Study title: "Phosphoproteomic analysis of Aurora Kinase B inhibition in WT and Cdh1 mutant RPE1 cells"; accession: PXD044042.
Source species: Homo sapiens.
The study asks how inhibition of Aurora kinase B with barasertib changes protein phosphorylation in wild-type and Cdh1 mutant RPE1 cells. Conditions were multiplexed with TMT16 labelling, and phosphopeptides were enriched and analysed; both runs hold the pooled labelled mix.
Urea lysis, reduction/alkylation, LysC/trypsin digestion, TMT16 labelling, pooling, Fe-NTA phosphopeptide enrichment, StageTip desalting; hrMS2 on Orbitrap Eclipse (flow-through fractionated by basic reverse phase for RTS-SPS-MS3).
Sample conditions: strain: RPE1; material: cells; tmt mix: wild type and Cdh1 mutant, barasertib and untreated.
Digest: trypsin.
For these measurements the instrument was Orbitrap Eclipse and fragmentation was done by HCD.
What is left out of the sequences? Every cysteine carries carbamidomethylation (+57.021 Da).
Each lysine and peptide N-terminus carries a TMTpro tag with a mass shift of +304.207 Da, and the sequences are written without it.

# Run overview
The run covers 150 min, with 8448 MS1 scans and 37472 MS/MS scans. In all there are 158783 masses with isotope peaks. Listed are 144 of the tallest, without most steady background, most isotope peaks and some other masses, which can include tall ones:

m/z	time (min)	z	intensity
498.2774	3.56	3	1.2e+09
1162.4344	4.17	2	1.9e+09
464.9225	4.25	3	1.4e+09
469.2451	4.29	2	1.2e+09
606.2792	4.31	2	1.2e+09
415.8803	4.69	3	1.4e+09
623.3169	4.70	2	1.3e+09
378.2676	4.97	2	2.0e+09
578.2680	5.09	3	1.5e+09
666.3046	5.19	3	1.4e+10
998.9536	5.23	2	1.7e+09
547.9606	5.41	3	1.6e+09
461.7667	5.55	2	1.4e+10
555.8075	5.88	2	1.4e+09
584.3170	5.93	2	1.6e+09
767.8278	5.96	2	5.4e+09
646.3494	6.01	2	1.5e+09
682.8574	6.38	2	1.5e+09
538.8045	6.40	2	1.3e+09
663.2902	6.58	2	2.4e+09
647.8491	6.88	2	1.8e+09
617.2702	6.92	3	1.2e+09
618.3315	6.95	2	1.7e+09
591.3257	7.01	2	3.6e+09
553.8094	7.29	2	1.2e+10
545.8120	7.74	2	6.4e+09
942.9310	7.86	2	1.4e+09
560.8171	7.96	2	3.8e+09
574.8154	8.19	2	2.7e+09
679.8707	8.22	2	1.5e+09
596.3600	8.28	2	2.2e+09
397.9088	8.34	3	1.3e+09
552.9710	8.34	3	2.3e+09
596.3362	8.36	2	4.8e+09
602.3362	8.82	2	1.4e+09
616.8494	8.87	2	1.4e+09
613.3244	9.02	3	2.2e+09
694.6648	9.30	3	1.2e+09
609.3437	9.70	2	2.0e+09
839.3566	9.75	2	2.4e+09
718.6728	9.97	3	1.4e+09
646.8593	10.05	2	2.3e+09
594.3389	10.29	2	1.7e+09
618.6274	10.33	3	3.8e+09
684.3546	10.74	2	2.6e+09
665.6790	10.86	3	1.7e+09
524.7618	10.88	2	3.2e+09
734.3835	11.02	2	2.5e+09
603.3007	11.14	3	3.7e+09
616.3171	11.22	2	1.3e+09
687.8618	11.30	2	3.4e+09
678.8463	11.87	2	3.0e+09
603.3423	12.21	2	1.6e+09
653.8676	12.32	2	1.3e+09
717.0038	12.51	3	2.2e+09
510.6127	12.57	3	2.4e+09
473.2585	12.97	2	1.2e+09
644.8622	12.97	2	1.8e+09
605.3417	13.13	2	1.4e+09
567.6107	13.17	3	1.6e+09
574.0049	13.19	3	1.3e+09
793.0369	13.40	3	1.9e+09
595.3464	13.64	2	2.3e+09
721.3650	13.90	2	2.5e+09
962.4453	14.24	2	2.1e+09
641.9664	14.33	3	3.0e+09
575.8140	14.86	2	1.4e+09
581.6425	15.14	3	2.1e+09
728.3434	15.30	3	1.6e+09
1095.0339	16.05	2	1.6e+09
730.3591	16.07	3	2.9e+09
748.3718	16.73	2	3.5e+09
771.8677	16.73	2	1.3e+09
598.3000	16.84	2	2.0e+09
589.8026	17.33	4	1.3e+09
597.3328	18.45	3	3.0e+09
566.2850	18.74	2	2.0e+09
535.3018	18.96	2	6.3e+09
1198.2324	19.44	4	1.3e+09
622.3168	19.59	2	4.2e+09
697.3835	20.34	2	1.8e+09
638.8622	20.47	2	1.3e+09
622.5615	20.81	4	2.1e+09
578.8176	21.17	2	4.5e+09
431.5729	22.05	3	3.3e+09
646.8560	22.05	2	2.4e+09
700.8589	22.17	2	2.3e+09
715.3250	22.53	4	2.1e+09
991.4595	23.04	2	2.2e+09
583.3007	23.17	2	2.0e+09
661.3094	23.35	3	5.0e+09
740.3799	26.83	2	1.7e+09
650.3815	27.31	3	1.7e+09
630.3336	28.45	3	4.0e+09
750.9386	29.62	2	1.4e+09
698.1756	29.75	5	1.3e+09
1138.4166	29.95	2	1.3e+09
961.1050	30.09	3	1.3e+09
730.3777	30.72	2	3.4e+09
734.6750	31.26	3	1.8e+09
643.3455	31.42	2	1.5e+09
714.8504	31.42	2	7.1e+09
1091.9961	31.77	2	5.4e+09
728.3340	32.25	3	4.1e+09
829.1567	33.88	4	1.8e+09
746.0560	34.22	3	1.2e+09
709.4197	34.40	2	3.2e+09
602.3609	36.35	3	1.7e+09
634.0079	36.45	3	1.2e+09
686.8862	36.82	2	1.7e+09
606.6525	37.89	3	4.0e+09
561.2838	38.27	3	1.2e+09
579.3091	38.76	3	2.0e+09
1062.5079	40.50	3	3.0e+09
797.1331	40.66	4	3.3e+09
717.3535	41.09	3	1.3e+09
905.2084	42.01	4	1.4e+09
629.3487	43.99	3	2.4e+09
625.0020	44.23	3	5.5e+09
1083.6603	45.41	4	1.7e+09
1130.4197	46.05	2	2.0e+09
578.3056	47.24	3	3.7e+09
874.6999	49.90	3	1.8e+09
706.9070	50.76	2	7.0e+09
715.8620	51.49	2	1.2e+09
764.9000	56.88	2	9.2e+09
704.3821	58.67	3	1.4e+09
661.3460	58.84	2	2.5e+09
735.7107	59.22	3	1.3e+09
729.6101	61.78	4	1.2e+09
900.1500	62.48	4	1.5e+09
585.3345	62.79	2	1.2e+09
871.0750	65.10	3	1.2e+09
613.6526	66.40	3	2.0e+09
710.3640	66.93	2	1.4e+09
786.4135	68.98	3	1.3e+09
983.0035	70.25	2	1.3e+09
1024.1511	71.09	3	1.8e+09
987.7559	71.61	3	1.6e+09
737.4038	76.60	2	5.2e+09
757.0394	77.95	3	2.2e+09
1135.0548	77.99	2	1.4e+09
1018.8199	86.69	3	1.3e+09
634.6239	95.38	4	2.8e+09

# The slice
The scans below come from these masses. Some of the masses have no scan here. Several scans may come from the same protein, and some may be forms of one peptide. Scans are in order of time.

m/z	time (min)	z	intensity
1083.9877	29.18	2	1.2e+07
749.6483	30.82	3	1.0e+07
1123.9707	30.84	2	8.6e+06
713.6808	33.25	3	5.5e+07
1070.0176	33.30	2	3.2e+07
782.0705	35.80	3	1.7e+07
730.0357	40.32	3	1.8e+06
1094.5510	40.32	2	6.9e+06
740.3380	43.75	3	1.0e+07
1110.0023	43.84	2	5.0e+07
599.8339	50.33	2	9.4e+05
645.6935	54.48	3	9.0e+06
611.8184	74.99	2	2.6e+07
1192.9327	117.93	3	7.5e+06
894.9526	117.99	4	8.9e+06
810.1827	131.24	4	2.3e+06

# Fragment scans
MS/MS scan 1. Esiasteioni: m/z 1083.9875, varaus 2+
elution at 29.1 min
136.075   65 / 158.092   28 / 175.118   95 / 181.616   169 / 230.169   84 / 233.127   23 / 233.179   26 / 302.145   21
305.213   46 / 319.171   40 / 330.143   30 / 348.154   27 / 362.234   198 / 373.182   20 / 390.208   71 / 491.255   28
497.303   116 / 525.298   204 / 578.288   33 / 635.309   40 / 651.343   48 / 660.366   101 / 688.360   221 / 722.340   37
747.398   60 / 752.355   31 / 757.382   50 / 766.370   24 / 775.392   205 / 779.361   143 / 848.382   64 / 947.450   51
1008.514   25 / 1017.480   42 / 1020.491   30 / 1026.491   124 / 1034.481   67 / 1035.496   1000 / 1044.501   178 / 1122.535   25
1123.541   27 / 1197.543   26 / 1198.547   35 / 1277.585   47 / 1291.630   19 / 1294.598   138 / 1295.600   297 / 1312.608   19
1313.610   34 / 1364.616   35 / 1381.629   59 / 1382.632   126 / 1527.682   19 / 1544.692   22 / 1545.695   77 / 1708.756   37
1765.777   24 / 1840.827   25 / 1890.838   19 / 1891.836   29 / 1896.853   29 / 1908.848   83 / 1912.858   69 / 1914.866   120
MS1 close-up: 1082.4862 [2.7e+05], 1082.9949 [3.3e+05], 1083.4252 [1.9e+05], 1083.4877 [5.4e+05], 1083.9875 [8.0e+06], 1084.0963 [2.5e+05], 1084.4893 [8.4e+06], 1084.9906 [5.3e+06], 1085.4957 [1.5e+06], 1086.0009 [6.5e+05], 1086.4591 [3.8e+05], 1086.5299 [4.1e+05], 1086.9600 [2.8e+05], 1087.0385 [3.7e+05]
Peptide: GYYSPYSVS(ph)GSGSTAGSR
Confidence in the match: 0.99
Peak assignments:
136.075	immonium Y
158.092	y1-NH3
175.118	y1
302.145	y3-NH3
305.213	intact tag
319.171	y3
330.143	YSP-H2O internal
348.154	YSP internal
362.234	b1
373.182	y4-NH3
390.208	y4
491.255	y5
497.303	a2
525.298	b2
578.288	y6
635.309	y7
660.366	a3
688.360	b3
722.340	y8
747.398	a4
757.382	b4-H2O
775.392	b4
779.361	y9
848.382	y10-H3PO4
947.450	y11-H3PO4
1034.481	y12-H3PO4
1122.535	b7
1123.541	b7 iso1
1197.543	y13-H3PO4
1198.547	y13-H3PO4 iso1
1294.598	y14-H3PO4
1381.629	y15-H3PO4
1544.692	y16-H3PO4

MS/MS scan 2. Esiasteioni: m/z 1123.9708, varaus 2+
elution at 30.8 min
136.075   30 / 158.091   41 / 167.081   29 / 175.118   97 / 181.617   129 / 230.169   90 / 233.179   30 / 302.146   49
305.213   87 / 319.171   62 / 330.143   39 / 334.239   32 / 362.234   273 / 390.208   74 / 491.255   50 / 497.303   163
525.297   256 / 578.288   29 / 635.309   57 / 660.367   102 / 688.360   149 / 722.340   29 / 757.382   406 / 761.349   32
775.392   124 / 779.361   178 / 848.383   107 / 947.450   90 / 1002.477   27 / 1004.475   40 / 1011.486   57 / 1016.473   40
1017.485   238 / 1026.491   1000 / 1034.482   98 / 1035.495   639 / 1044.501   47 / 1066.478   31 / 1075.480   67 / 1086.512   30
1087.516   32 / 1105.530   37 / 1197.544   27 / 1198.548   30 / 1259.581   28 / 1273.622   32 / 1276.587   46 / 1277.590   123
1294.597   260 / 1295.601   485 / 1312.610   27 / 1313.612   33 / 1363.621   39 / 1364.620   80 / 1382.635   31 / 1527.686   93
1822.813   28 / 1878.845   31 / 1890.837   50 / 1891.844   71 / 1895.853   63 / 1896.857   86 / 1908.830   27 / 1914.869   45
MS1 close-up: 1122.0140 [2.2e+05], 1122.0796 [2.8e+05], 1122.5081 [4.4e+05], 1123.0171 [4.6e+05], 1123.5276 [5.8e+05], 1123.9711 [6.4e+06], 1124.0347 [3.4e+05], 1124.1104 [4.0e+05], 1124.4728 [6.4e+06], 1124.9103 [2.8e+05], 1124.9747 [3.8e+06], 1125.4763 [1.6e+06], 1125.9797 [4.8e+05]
Against scan 1, this peptide measures about 79.97 Da heavier. The peaks in common include scan 1's y1, y3, y4, y5, y6, y7, y8 and y9.
Peptide: GYYS(ph)PYSVS(ph)GSGSTAGSR
Confidence in the match: 0.98
Peak assignments:
136.075	immonium Y
158.091	y1-NH3
175.118	y1
302.146	y3-NH3
305.213	intact tag
319.171	y3
334.239	a1
362.234	b1
390.208	y4
491.255	y5
497.303	a2
525.297	b2
578.288	y6
635.309	y7
660.367	a3
688.360	b3
722.340	y8
757.382	b4-H3PO4
761.349	y9-H2O
779.361	y9
848.383	y10-H3PO4
947.450	y11-H3PO4
1034.482	y12-H3PO4
1197.544	y13-H3PO4
1198.548	y13-H3PO4 iso1
1294.597	y14-H3PO4

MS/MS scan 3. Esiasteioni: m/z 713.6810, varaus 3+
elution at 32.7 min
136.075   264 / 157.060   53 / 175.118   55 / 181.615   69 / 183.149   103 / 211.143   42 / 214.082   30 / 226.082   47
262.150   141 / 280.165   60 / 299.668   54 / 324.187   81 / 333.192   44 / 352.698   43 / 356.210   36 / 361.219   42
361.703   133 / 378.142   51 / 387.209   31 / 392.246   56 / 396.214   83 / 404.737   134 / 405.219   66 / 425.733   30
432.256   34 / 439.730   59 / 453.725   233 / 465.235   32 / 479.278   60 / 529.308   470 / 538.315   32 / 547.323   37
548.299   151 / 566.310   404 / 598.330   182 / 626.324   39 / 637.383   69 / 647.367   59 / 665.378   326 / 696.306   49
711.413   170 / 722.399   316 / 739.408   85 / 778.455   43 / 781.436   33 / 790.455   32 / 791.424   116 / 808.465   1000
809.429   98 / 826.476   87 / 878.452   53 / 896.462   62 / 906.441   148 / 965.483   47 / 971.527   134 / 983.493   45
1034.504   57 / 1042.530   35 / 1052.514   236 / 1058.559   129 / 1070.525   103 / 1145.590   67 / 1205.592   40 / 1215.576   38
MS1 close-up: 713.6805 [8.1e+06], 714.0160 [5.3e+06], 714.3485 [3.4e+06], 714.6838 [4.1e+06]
Peptide: SSSVGSSSSYPIS(ph)PAVSR
Confidence in the match: 0.99
Peak assignments:
136.075	immonium Y
175.118	y1
183.149	PI-CO internal
211.143	PI internal
262.150	y2
299.668	y6-H3PO4++
356.210	y7-H3PO4++
361.219	y3
378.142	PIS(ph) internal
392.246	b1
404.737	y8-H3PO4++
432.256	y4
453.725	y8++
479.278	b2
529.308	y5
538.315	a3
548.299	b3-H2O
566.310	b3
598.330	y6-H3PO4
637.383	a4
647.367	b4-H2O
665.378	b4
696.306	y6
711.413	y7-H3PO4
722.399	b5
781.436	a6
791.424	b6-H2O
808.465	y8-H3PO4
809.429	b6
878.452	b7-H2O
896.462	b7
906.441	y8
965.483	b8-H2O
971.527	y9-H3PO4
983.493	b8
1042.530	a9
1052.514	b9-H2O
1058.559	y10-H3PO4
1070.525	b9
1145.590	y11-H3PO4
1215.576	b10-H2O

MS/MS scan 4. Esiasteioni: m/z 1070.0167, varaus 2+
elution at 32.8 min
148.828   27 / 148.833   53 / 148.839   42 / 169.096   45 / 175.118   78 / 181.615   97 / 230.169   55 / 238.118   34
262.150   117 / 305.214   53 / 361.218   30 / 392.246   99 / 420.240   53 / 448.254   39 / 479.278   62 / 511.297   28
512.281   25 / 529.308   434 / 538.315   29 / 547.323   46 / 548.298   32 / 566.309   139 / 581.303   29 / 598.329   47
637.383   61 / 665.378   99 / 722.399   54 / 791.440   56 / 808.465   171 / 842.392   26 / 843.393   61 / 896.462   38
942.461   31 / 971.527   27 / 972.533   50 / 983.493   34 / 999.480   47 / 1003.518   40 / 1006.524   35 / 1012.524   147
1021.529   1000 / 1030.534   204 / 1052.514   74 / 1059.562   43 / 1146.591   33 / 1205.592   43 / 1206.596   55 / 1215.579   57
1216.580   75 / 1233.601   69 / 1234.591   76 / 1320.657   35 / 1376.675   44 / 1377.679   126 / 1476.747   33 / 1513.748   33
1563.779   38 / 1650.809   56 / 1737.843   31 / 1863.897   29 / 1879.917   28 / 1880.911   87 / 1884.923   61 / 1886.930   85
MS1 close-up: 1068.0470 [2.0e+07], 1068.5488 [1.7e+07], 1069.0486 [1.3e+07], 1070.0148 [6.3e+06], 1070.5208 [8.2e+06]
The same neutral mass as scan 3, in a different charge state and at about the same time. Shared peaks include that scan's b4, b5, b7, b8, y1, y2, y3 and y5.
Peptide: SSSVGSSSSYPIS(ph)PAVSR
Confidence in the match: 0.99
Peak assignments:
175.118	y1
262.150	y2
305.214	intact tag
361.218	y3
392.246	b1
479.278	b2
511.297	y5-H2O
512.281	y5-NH3
529.308	y5
538.315	a3
548.298	b3-H2O
566.309	b3
598.329	y6-H3PO4
637.383	a4
665.378	b4
722.399	b5
808.465	y8-H3PO4
896.462	b7
971.527	y9-H3PO4
983.493	b8
1052.514	b9-H2O
1215.579	b10-H2O
1216.580	b10-H2O iso1
1376.675	y14-H3PO4

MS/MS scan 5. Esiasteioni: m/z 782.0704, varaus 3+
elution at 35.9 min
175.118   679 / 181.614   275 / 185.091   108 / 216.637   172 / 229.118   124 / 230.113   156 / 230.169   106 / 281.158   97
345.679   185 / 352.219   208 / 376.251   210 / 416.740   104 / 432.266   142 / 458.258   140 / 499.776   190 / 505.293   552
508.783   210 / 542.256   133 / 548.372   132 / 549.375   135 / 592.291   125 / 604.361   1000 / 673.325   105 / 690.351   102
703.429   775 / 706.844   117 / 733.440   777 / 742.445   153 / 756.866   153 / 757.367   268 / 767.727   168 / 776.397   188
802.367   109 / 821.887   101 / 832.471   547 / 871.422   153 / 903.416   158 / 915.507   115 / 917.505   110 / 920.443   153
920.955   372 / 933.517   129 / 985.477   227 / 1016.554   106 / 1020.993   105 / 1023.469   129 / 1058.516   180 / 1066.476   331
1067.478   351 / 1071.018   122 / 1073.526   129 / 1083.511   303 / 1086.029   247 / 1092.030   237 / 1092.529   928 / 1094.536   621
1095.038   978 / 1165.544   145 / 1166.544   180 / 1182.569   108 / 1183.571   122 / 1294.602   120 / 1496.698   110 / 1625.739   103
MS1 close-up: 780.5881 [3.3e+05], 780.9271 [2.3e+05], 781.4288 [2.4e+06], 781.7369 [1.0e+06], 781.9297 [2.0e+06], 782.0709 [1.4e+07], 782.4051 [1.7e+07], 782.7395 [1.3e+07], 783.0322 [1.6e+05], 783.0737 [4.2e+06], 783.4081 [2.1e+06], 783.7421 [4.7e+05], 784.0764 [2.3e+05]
Peptide: AEVVETTQVYTEEETRR
Confidence in the match: 0.99
Peak assignments:
175.118	y1
216.637	y3++
229.118	EV internal
230.113	TQ internal
281.158	y4++
345.679	y5++
376.251	b1
432.266	y3
505.293	b2
542.256	y8++
604.361	b3
673.325	y5-NH3
690.351	y5
703.429	b4
756.866	y12++
757.367	y12++ iso1
776.397	parent-NH3+++
802.367	y6-NH3
832.471	b5
903.416	y7-NH3
915.507	b6-H2O
920.443	y7
933.517	b6
1016.554	b7-H2O
1066.476	y8-NH3
1067.478	y8-NH3 iso1
1083.511	y8
1165.544	y9-NH3
1166.544	y9-NH3 iso1
1182.569	y9
1183.571	y9 iso1

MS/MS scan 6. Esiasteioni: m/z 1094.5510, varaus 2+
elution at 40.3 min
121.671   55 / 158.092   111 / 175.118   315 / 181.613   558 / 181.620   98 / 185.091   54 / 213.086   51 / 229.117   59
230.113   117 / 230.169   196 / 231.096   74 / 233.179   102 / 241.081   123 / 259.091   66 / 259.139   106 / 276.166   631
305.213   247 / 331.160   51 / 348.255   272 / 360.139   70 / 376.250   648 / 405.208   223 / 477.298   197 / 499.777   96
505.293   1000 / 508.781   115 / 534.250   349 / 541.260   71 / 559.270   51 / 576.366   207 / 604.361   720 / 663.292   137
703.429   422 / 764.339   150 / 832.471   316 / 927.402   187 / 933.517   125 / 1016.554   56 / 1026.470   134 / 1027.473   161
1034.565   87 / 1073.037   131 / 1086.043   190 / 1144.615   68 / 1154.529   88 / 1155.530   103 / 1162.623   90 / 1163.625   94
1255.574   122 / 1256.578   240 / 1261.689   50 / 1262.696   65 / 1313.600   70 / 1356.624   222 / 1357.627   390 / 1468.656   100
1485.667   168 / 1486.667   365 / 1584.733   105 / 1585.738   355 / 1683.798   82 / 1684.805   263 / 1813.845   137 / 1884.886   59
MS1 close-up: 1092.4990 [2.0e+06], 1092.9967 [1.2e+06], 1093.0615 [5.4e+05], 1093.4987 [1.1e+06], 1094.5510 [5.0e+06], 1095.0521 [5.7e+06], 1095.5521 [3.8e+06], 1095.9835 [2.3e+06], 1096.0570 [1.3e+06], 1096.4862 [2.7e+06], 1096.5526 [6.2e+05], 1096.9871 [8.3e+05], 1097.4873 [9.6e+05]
Against scan 5, the neutral mass is about 156.10 Da lighter. Recurring here: that scan's b1, b2, b3, b4, b5, b6 and y1. Moved by the same mass: scan 5's y3 to 276.166 (y2 here), y5 to 534.250 (y4 here), y7 to 764.339 (y6 here), y8 to 927.402 (y7 here), y9 to 1026.470 (y8 here).
Peptide: AEVVETTQVYTEEETR
Confidence in the match: 0.99
Peak assignments:
158.092	y1-NH3
175.118	y1
213.086	ET-H2O internal
229.117	EV internal
230.113	TQ internal
231.096	ET internal
241.081	EE-H2O internal
259.091	EE internal
259.139	y2-NH3
276.166	y2
305.213	intact tag
331.160	TTQ internal
348.255	a1
360.139	TEE internal
376.250	b1
405.208	y3
477.298	a2
505.293	b2
534.250	y4
576.366	a3
604.361	b3
663.292	y5
703.429	b4
764.339	y6
832.471	b5
927.402	y7
933.517	b6
1016.554	b7-H2O
1026.470	y8
1027.473	y8 iso1
1034.565	b7
1086.043	parent-NH3++
1144.615	b8-H2O
1154.529	y9
1155.530	y9 iso1
1162.623	b8
1163.625	b8 iso1
1255.574	y10
1261.689	b9
1262.696	b9 iso1
1356.624	y11
1485.667	y12
1584.733	y13
1683.798	y14

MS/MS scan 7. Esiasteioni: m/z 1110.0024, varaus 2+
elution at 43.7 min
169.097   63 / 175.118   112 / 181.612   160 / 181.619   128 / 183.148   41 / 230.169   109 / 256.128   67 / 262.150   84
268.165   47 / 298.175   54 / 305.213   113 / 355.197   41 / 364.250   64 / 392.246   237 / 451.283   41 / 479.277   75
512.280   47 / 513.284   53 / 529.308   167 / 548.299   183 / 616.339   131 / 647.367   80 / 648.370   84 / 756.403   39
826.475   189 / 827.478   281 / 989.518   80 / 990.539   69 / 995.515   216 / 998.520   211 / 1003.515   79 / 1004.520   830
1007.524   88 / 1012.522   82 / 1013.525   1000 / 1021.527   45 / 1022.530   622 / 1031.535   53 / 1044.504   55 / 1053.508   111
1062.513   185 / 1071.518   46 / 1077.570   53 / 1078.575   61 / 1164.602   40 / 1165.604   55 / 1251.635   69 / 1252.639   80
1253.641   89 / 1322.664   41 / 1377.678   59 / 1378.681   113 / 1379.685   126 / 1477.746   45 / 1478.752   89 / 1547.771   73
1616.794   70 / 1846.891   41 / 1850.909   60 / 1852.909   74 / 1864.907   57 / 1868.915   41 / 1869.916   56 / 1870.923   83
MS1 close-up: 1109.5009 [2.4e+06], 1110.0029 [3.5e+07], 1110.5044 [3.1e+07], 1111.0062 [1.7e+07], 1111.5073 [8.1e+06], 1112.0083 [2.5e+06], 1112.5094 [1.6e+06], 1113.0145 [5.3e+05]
Peptide: SSS(ph)VGS(ph)SSSYPISPAVSR
Confidence in the match: 0.20
Other contenders: SSS(ph)VGSS(ph)SSYPISPAVSR, 0.15; SSS(ph)VGSSS(ph)SYPISPAVSR, 0.15; SSS(ph)VGSSSS(ph)YPISPAVSR, 0.10
Peak assignments (best match):
175.118	y1
262.150	y2
305.213	intact tag
364.250	a1
392.246	b1
451.283	a2
479.277	b2
512.280	y5-NH3
529.308	y5
548.299	b3-H3PO4
616.339	y6
647.367	b4-H3PO4
826.475	y8

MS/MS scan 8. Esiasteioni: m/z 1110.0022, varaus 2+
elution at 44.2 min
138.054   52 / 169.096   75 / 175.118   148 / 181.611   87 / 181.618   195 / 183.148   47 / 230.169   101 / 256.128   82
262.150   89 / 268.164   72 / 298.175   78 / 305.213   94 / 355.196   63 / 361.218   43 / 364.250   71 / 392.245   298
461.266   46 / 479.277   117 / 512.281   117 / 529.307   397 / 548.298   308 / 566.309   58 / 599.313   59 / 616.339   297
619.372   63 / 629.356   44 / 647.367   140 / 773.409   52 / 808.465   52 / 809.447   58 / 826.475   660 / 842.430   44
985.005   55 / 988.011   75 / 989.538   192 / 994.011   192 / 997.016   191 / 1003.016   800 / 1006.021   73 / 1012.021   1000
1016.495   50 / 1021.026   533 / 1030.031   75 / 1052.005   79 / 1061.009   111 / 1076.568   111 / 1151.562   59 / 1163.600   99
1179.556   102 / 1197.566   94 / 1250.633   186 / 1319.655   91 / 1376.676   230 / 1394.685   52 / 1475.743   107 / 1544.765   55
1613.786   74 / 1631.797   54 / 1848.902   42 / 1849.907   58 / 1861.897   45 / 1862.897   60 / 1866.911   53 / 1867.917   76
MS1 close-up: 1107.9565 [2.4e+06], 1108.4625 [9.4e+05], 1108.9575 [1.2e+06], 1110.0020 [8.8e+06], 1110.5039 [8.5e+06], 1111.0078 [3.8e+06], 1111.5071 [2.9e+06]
Compared with scan 3, the neutral mass is about 79.97 Da heavier. The peaks in common include that scan's b1, b2, y1, y2, y3 and y5.
Peptide: SSS(ph)VGS(ph)SSSYPISPAVSR
Confidence in the match: 0.95
Peak assignments:
169.096	PA internal
175.118	y1
256.128	SPA internal
262.150	y2
268.164	PAV internal
298.175	PIS internal
305.213	intact tag
355.196	SPAV internal
361.218	y3
364.250	a1
392.245	b1
461.266	b2-H2O
479.277	b2
512.281	y5-NH3
529.307	y5
548.298	b3-H3PO4
599.313	y6-NH3
616.339	y6
647.367	b4-H3PO4
808.465	y8-H2O
809.447	y8-NH3
826.475	y8
989.538	y9
1061.009	parent-H3PO4++
1076.568	y10
1163.600	y11
1250.633	y12
1319.655	y13-H3PO4
1376.676	y14-H3PO4
1475.743	y15-H3PO4

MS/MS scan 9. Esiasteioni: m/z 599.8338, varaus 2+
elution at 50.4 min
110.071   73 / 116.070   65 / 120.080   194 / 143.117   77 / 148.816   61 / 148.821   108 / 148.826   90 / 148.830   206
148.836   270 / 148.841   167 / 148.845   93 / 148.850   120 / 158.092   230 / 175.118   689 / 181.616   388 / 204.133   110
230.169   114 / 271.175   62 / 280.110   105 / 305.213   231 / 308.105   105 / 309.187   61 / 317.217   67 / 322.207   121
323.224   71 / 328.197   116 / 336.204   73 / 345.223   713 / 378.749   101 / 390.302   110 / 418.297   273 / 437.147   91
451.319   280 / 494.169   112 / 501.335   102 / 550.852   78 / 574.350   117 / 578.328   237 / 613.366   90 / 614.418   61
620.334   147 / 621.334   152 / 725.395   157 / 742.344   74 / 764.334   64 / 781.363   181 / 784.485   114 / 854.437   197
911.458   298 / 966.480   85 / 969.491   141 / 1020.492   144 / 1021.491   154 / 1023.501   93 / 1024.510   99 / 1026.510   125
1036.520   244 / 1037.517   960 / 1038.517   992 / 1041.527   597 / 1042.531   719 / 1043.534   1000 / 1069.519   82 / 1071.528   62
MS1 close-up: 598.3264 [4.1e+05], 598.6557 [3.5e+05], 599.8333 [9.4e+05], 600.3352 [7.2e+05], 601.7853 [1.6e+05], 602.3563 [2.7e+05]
Peptide: LCFEGLR
Confidence in the match: 0.99
Peak assignments:
120.080	immonium F
158.092	y1-NH3
175.118	y1
271.175	y2-NH3
305.213	intact tag
328.197	y3-NH3
345.223	y3
390.302	a1
418.297	b1
437.147	CFE internal
494.169	CFEG internal
578.328	b2
621.334	y5
725.395	b3
764.334	y6-NH3
781.363	y6
854.437	b4
911.458	b5

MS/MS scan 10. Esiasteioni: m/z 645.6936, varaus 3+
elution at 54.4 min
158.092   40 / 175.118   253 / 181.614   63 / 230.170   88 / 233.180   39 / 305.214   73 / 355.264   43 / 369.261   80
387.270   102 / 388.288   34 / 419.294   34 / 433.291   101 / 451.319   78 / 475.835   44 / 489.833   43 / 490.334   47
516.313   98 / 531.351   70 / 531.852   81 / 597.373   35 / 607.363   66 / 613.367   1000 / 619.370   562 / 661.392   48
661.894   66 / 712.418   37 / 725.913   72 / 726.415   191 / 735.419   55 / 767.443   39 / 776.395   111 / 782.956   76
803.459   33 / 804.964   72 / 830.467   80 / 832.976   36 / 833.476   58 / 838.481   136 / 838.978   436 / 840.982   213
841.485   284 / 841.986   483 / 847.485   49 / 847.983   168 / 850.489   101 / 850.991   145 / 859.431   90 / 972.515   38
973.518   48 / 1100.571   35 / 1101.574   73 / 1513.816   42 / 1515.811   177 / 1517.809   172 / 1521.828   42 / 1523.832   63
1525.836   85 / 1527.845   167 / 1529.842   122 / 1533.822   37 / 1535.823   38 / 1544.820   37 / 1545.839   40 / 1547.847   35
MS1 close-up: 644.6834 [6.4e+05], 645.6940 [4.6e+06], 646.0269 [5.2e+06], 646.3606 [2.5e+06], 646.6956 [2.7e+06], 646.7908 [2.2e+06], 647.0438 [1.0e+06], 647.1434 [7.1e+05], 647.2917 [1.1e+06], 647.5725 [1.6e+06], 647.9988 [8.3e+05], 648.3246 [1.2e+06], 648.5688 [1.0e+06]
Peptide: KQIT(ph)MEELVR
Confidence in the match: 0.99
Peak assignments:
158.092	y1-NH3
175.118	y1
305.214	intact tag
369.261	b1++
387.270	y3
433.291	b2++
489.833	b3++
490.334	b3++ iso1
516.313	y4
531.351	b4-H3PO4++
531.852	b4-H3PO4++ iso1
661.392	b6-H3PO4++
661.894	b6-H3PO4++ iso1
725.913	b7-H3PO4++
776.395	y6
859.431	y7-H3PO4
972.515	y8-H3PO4
1100.571	y9-H3PO4

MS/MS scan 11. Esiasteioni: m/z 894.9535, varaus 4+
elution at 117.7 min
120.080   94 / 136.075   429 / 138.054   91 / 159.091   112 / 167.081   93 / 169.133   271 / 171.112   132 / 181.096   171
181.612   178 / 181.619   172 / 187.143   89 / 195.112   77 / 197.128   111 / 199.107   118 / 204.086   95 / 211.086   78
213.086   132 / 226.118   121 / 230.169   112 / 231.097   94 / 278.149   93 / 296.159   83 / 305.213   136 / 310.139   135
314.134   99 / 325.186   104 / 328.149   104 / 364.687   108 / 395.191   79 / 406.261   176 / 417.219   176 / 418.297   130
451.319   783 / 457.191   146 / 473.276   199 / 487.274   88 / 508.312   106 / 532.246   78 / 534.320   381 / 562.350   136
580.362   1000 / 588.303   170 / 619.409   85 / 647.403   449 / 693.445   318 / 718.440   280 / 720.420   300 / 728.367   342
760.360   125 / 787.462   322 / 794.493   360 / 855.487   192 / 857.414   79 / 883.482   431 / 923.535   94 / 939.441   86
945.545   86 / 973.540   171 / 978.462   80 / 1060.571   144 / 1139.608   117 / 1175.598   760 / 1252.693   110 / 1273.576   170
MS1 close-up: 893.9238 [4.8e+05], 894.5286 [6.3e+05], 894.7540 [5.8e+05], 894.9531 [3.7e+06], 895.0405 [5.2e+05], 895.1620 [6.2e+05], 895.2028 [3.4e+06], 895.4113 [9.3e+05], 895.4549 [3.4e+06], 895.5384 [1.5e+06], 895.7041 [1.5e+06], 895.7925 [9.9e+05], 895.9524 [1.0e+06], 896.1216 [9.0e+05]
Peptide: TQLAS(ph)WSDPTEETGPVAGILDTETLEK
Confidence in the match: 0.95
Peak assignments:
159.091	immonium W
169.133	PV-CO internal
171.112	VA internal
181.096	PT-H2O internal
197.128	PV internal
199.107	PT internal
213.086	DP internal
231.097	TE internal
305.213	intact tag
310.139	PTE-H2O internal
314.134	DPT internal
325.186	GPVA internal
328.149	PTE internal
406.261	b1
451.319	y1
457.191	PTEE internal
534.320	b2
562.350	y2-H2O
580.362	y2
619.409	a3
647.403	b3
693.445	y3
718.440	b4
787.462	b5-H3PO4
794.493	y4
923.535	y5
973.540	b6-H3PO4
1060.571	b7-H3PO4
1139.608	y7
1175.598	b8-H3PO4
1252.693	y8
1273.576	b8

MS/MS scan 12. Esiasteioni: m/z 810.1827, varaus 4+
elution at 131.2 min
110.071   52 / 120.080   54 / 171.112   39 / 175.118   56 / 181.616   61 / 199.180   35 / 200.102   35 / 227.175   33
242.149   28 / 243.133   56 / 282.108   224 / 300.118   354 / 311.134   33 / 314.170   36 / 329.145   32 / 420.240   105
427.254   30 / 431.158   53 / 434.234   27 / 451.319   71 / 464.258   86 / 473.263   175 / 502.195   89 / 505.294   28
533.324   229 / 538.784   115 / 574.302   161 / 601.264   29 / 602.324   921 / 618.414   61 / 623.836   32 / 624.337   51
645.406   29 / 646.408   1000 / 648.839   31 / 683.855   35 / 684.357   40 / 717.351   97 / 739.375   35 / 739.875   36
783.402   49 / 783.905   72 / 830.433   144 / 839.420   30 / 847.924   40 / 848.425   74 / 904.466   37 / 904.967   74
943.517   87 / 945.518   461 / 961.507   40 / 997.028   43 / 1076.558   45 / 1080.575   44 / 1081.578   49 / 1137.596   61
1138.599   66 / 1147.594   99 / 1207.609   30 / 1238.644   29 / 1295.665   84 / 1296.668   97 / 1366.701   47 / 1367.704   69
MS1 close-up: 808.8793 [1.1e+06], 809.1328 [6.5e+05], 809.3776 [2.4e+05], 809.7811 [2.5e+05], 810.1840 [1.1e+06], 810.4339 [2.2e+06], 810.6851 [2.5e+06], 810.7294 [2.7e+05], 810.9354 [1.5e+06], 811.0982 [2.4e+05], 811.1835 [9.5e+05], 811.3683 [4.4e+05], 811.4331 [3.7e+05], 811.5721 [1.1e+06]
Peptide: DLLPSDMAVALLEAQAGTGHIIDPATSAR
Confidence in the match: 0.99
Peak assignments:
110.071	immonium H
171.112	AV internal
175.118	y1
199.180	LL-CO internal
200.102	AQ internal
227.175	LL internal
242.149	AVA internal
243.133	LE internal
282.108	PSD-H2O internal
300.118	PSD internal
311.134	EAQ-H2O internal
314.170	LEA internal
329.145	EAQ internal
420.240	b1
427.254	ALLE internal
431.158	PSDM internal
434.234	y4
502.195	PSDMA internal
533.324	b2
601.264	PSDMAV internal
602.324	y6
618.414	a3
646.408	b3
683.855	y14++
684.357	y14++ iso1
717.351	y7
739.375	y15-NH3++
739.875	y15-NH3++ iso1
783.402	y16++
783.905	y16++ iso1
830.433	y8
847.924	y17++
848.425	y17++ iso1
904.466	y18++
904.967	y18++ iso1
943.517	y9
945.518	b6
1076.558	b7
1080.575	y10
1081.578	y22++
1137.596	y11
1138.599	y11 iso1
1147.594	b8
1238.644	y12
1295.665	y13
1296.668	y13 iso1
1366.701	y14
1367.704	y14 iso1

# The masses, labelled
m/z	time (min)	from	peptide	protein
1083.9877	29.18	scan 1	GYYSPYSVS(ph)GSGSTAGSR	PLEC
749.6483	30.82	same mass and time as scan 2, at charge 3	GYYS(ph)PYSVS(ph)GSGSTAGSR	PLEC
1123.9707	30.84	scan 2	GYYS(ph)PYSVS(ph)GSGSTAGSR	PLEC
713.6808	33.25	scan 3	SSSVGSSSSYPIS(ph)PAVSR	PLEC
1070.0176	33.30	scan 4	SSSVGSSSSYPIS(ph)PAVSR	PLEC
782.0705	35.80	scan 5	AEVVETTQVYTEEETRR	PLEC
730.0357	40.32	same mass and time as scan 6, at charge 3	AEVVETTQVYTEEETR	PLEC
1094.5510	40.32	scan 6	AEVVETTQVYTEEETR	PLEC
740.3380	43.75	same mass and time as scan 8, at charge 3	SSS(ph)VGS(ph)SSSYPISPAVSR	PLEC
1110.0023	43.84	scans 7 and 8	SSS(ph)VGS(ph)SSSYPISPAVSR	PLEC
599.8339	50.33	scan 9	LCFEGLR	PLEC
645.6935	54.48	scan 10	KQIT(ph)MEELVR	PLEC
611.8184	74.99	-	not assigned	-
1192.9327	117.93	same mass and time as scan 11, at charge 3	TQLAS(ph)WSDPTEETGPVAGILDTETLEK	PLEC
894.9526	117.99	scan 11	TQLAS(ph)WSDPTEETGPVAGILDTETLEK	PLEC
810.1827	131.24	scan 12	DLLPSDMAVALLEAQAGTGHIIDPATSAR	PLEC

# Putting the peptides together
- Scans 1, 2, 3, 4, 5, 6, 8, 9, 10, 11 and 12: 8 peptides of Plectin (PLEC, Q15149). These scans cover residues 3109-3115, 3184-3212, 3686-3702, 4027-4036, 4384-4428 and 4610-4627 of its 4684 residues. Scan 7 may belong here too.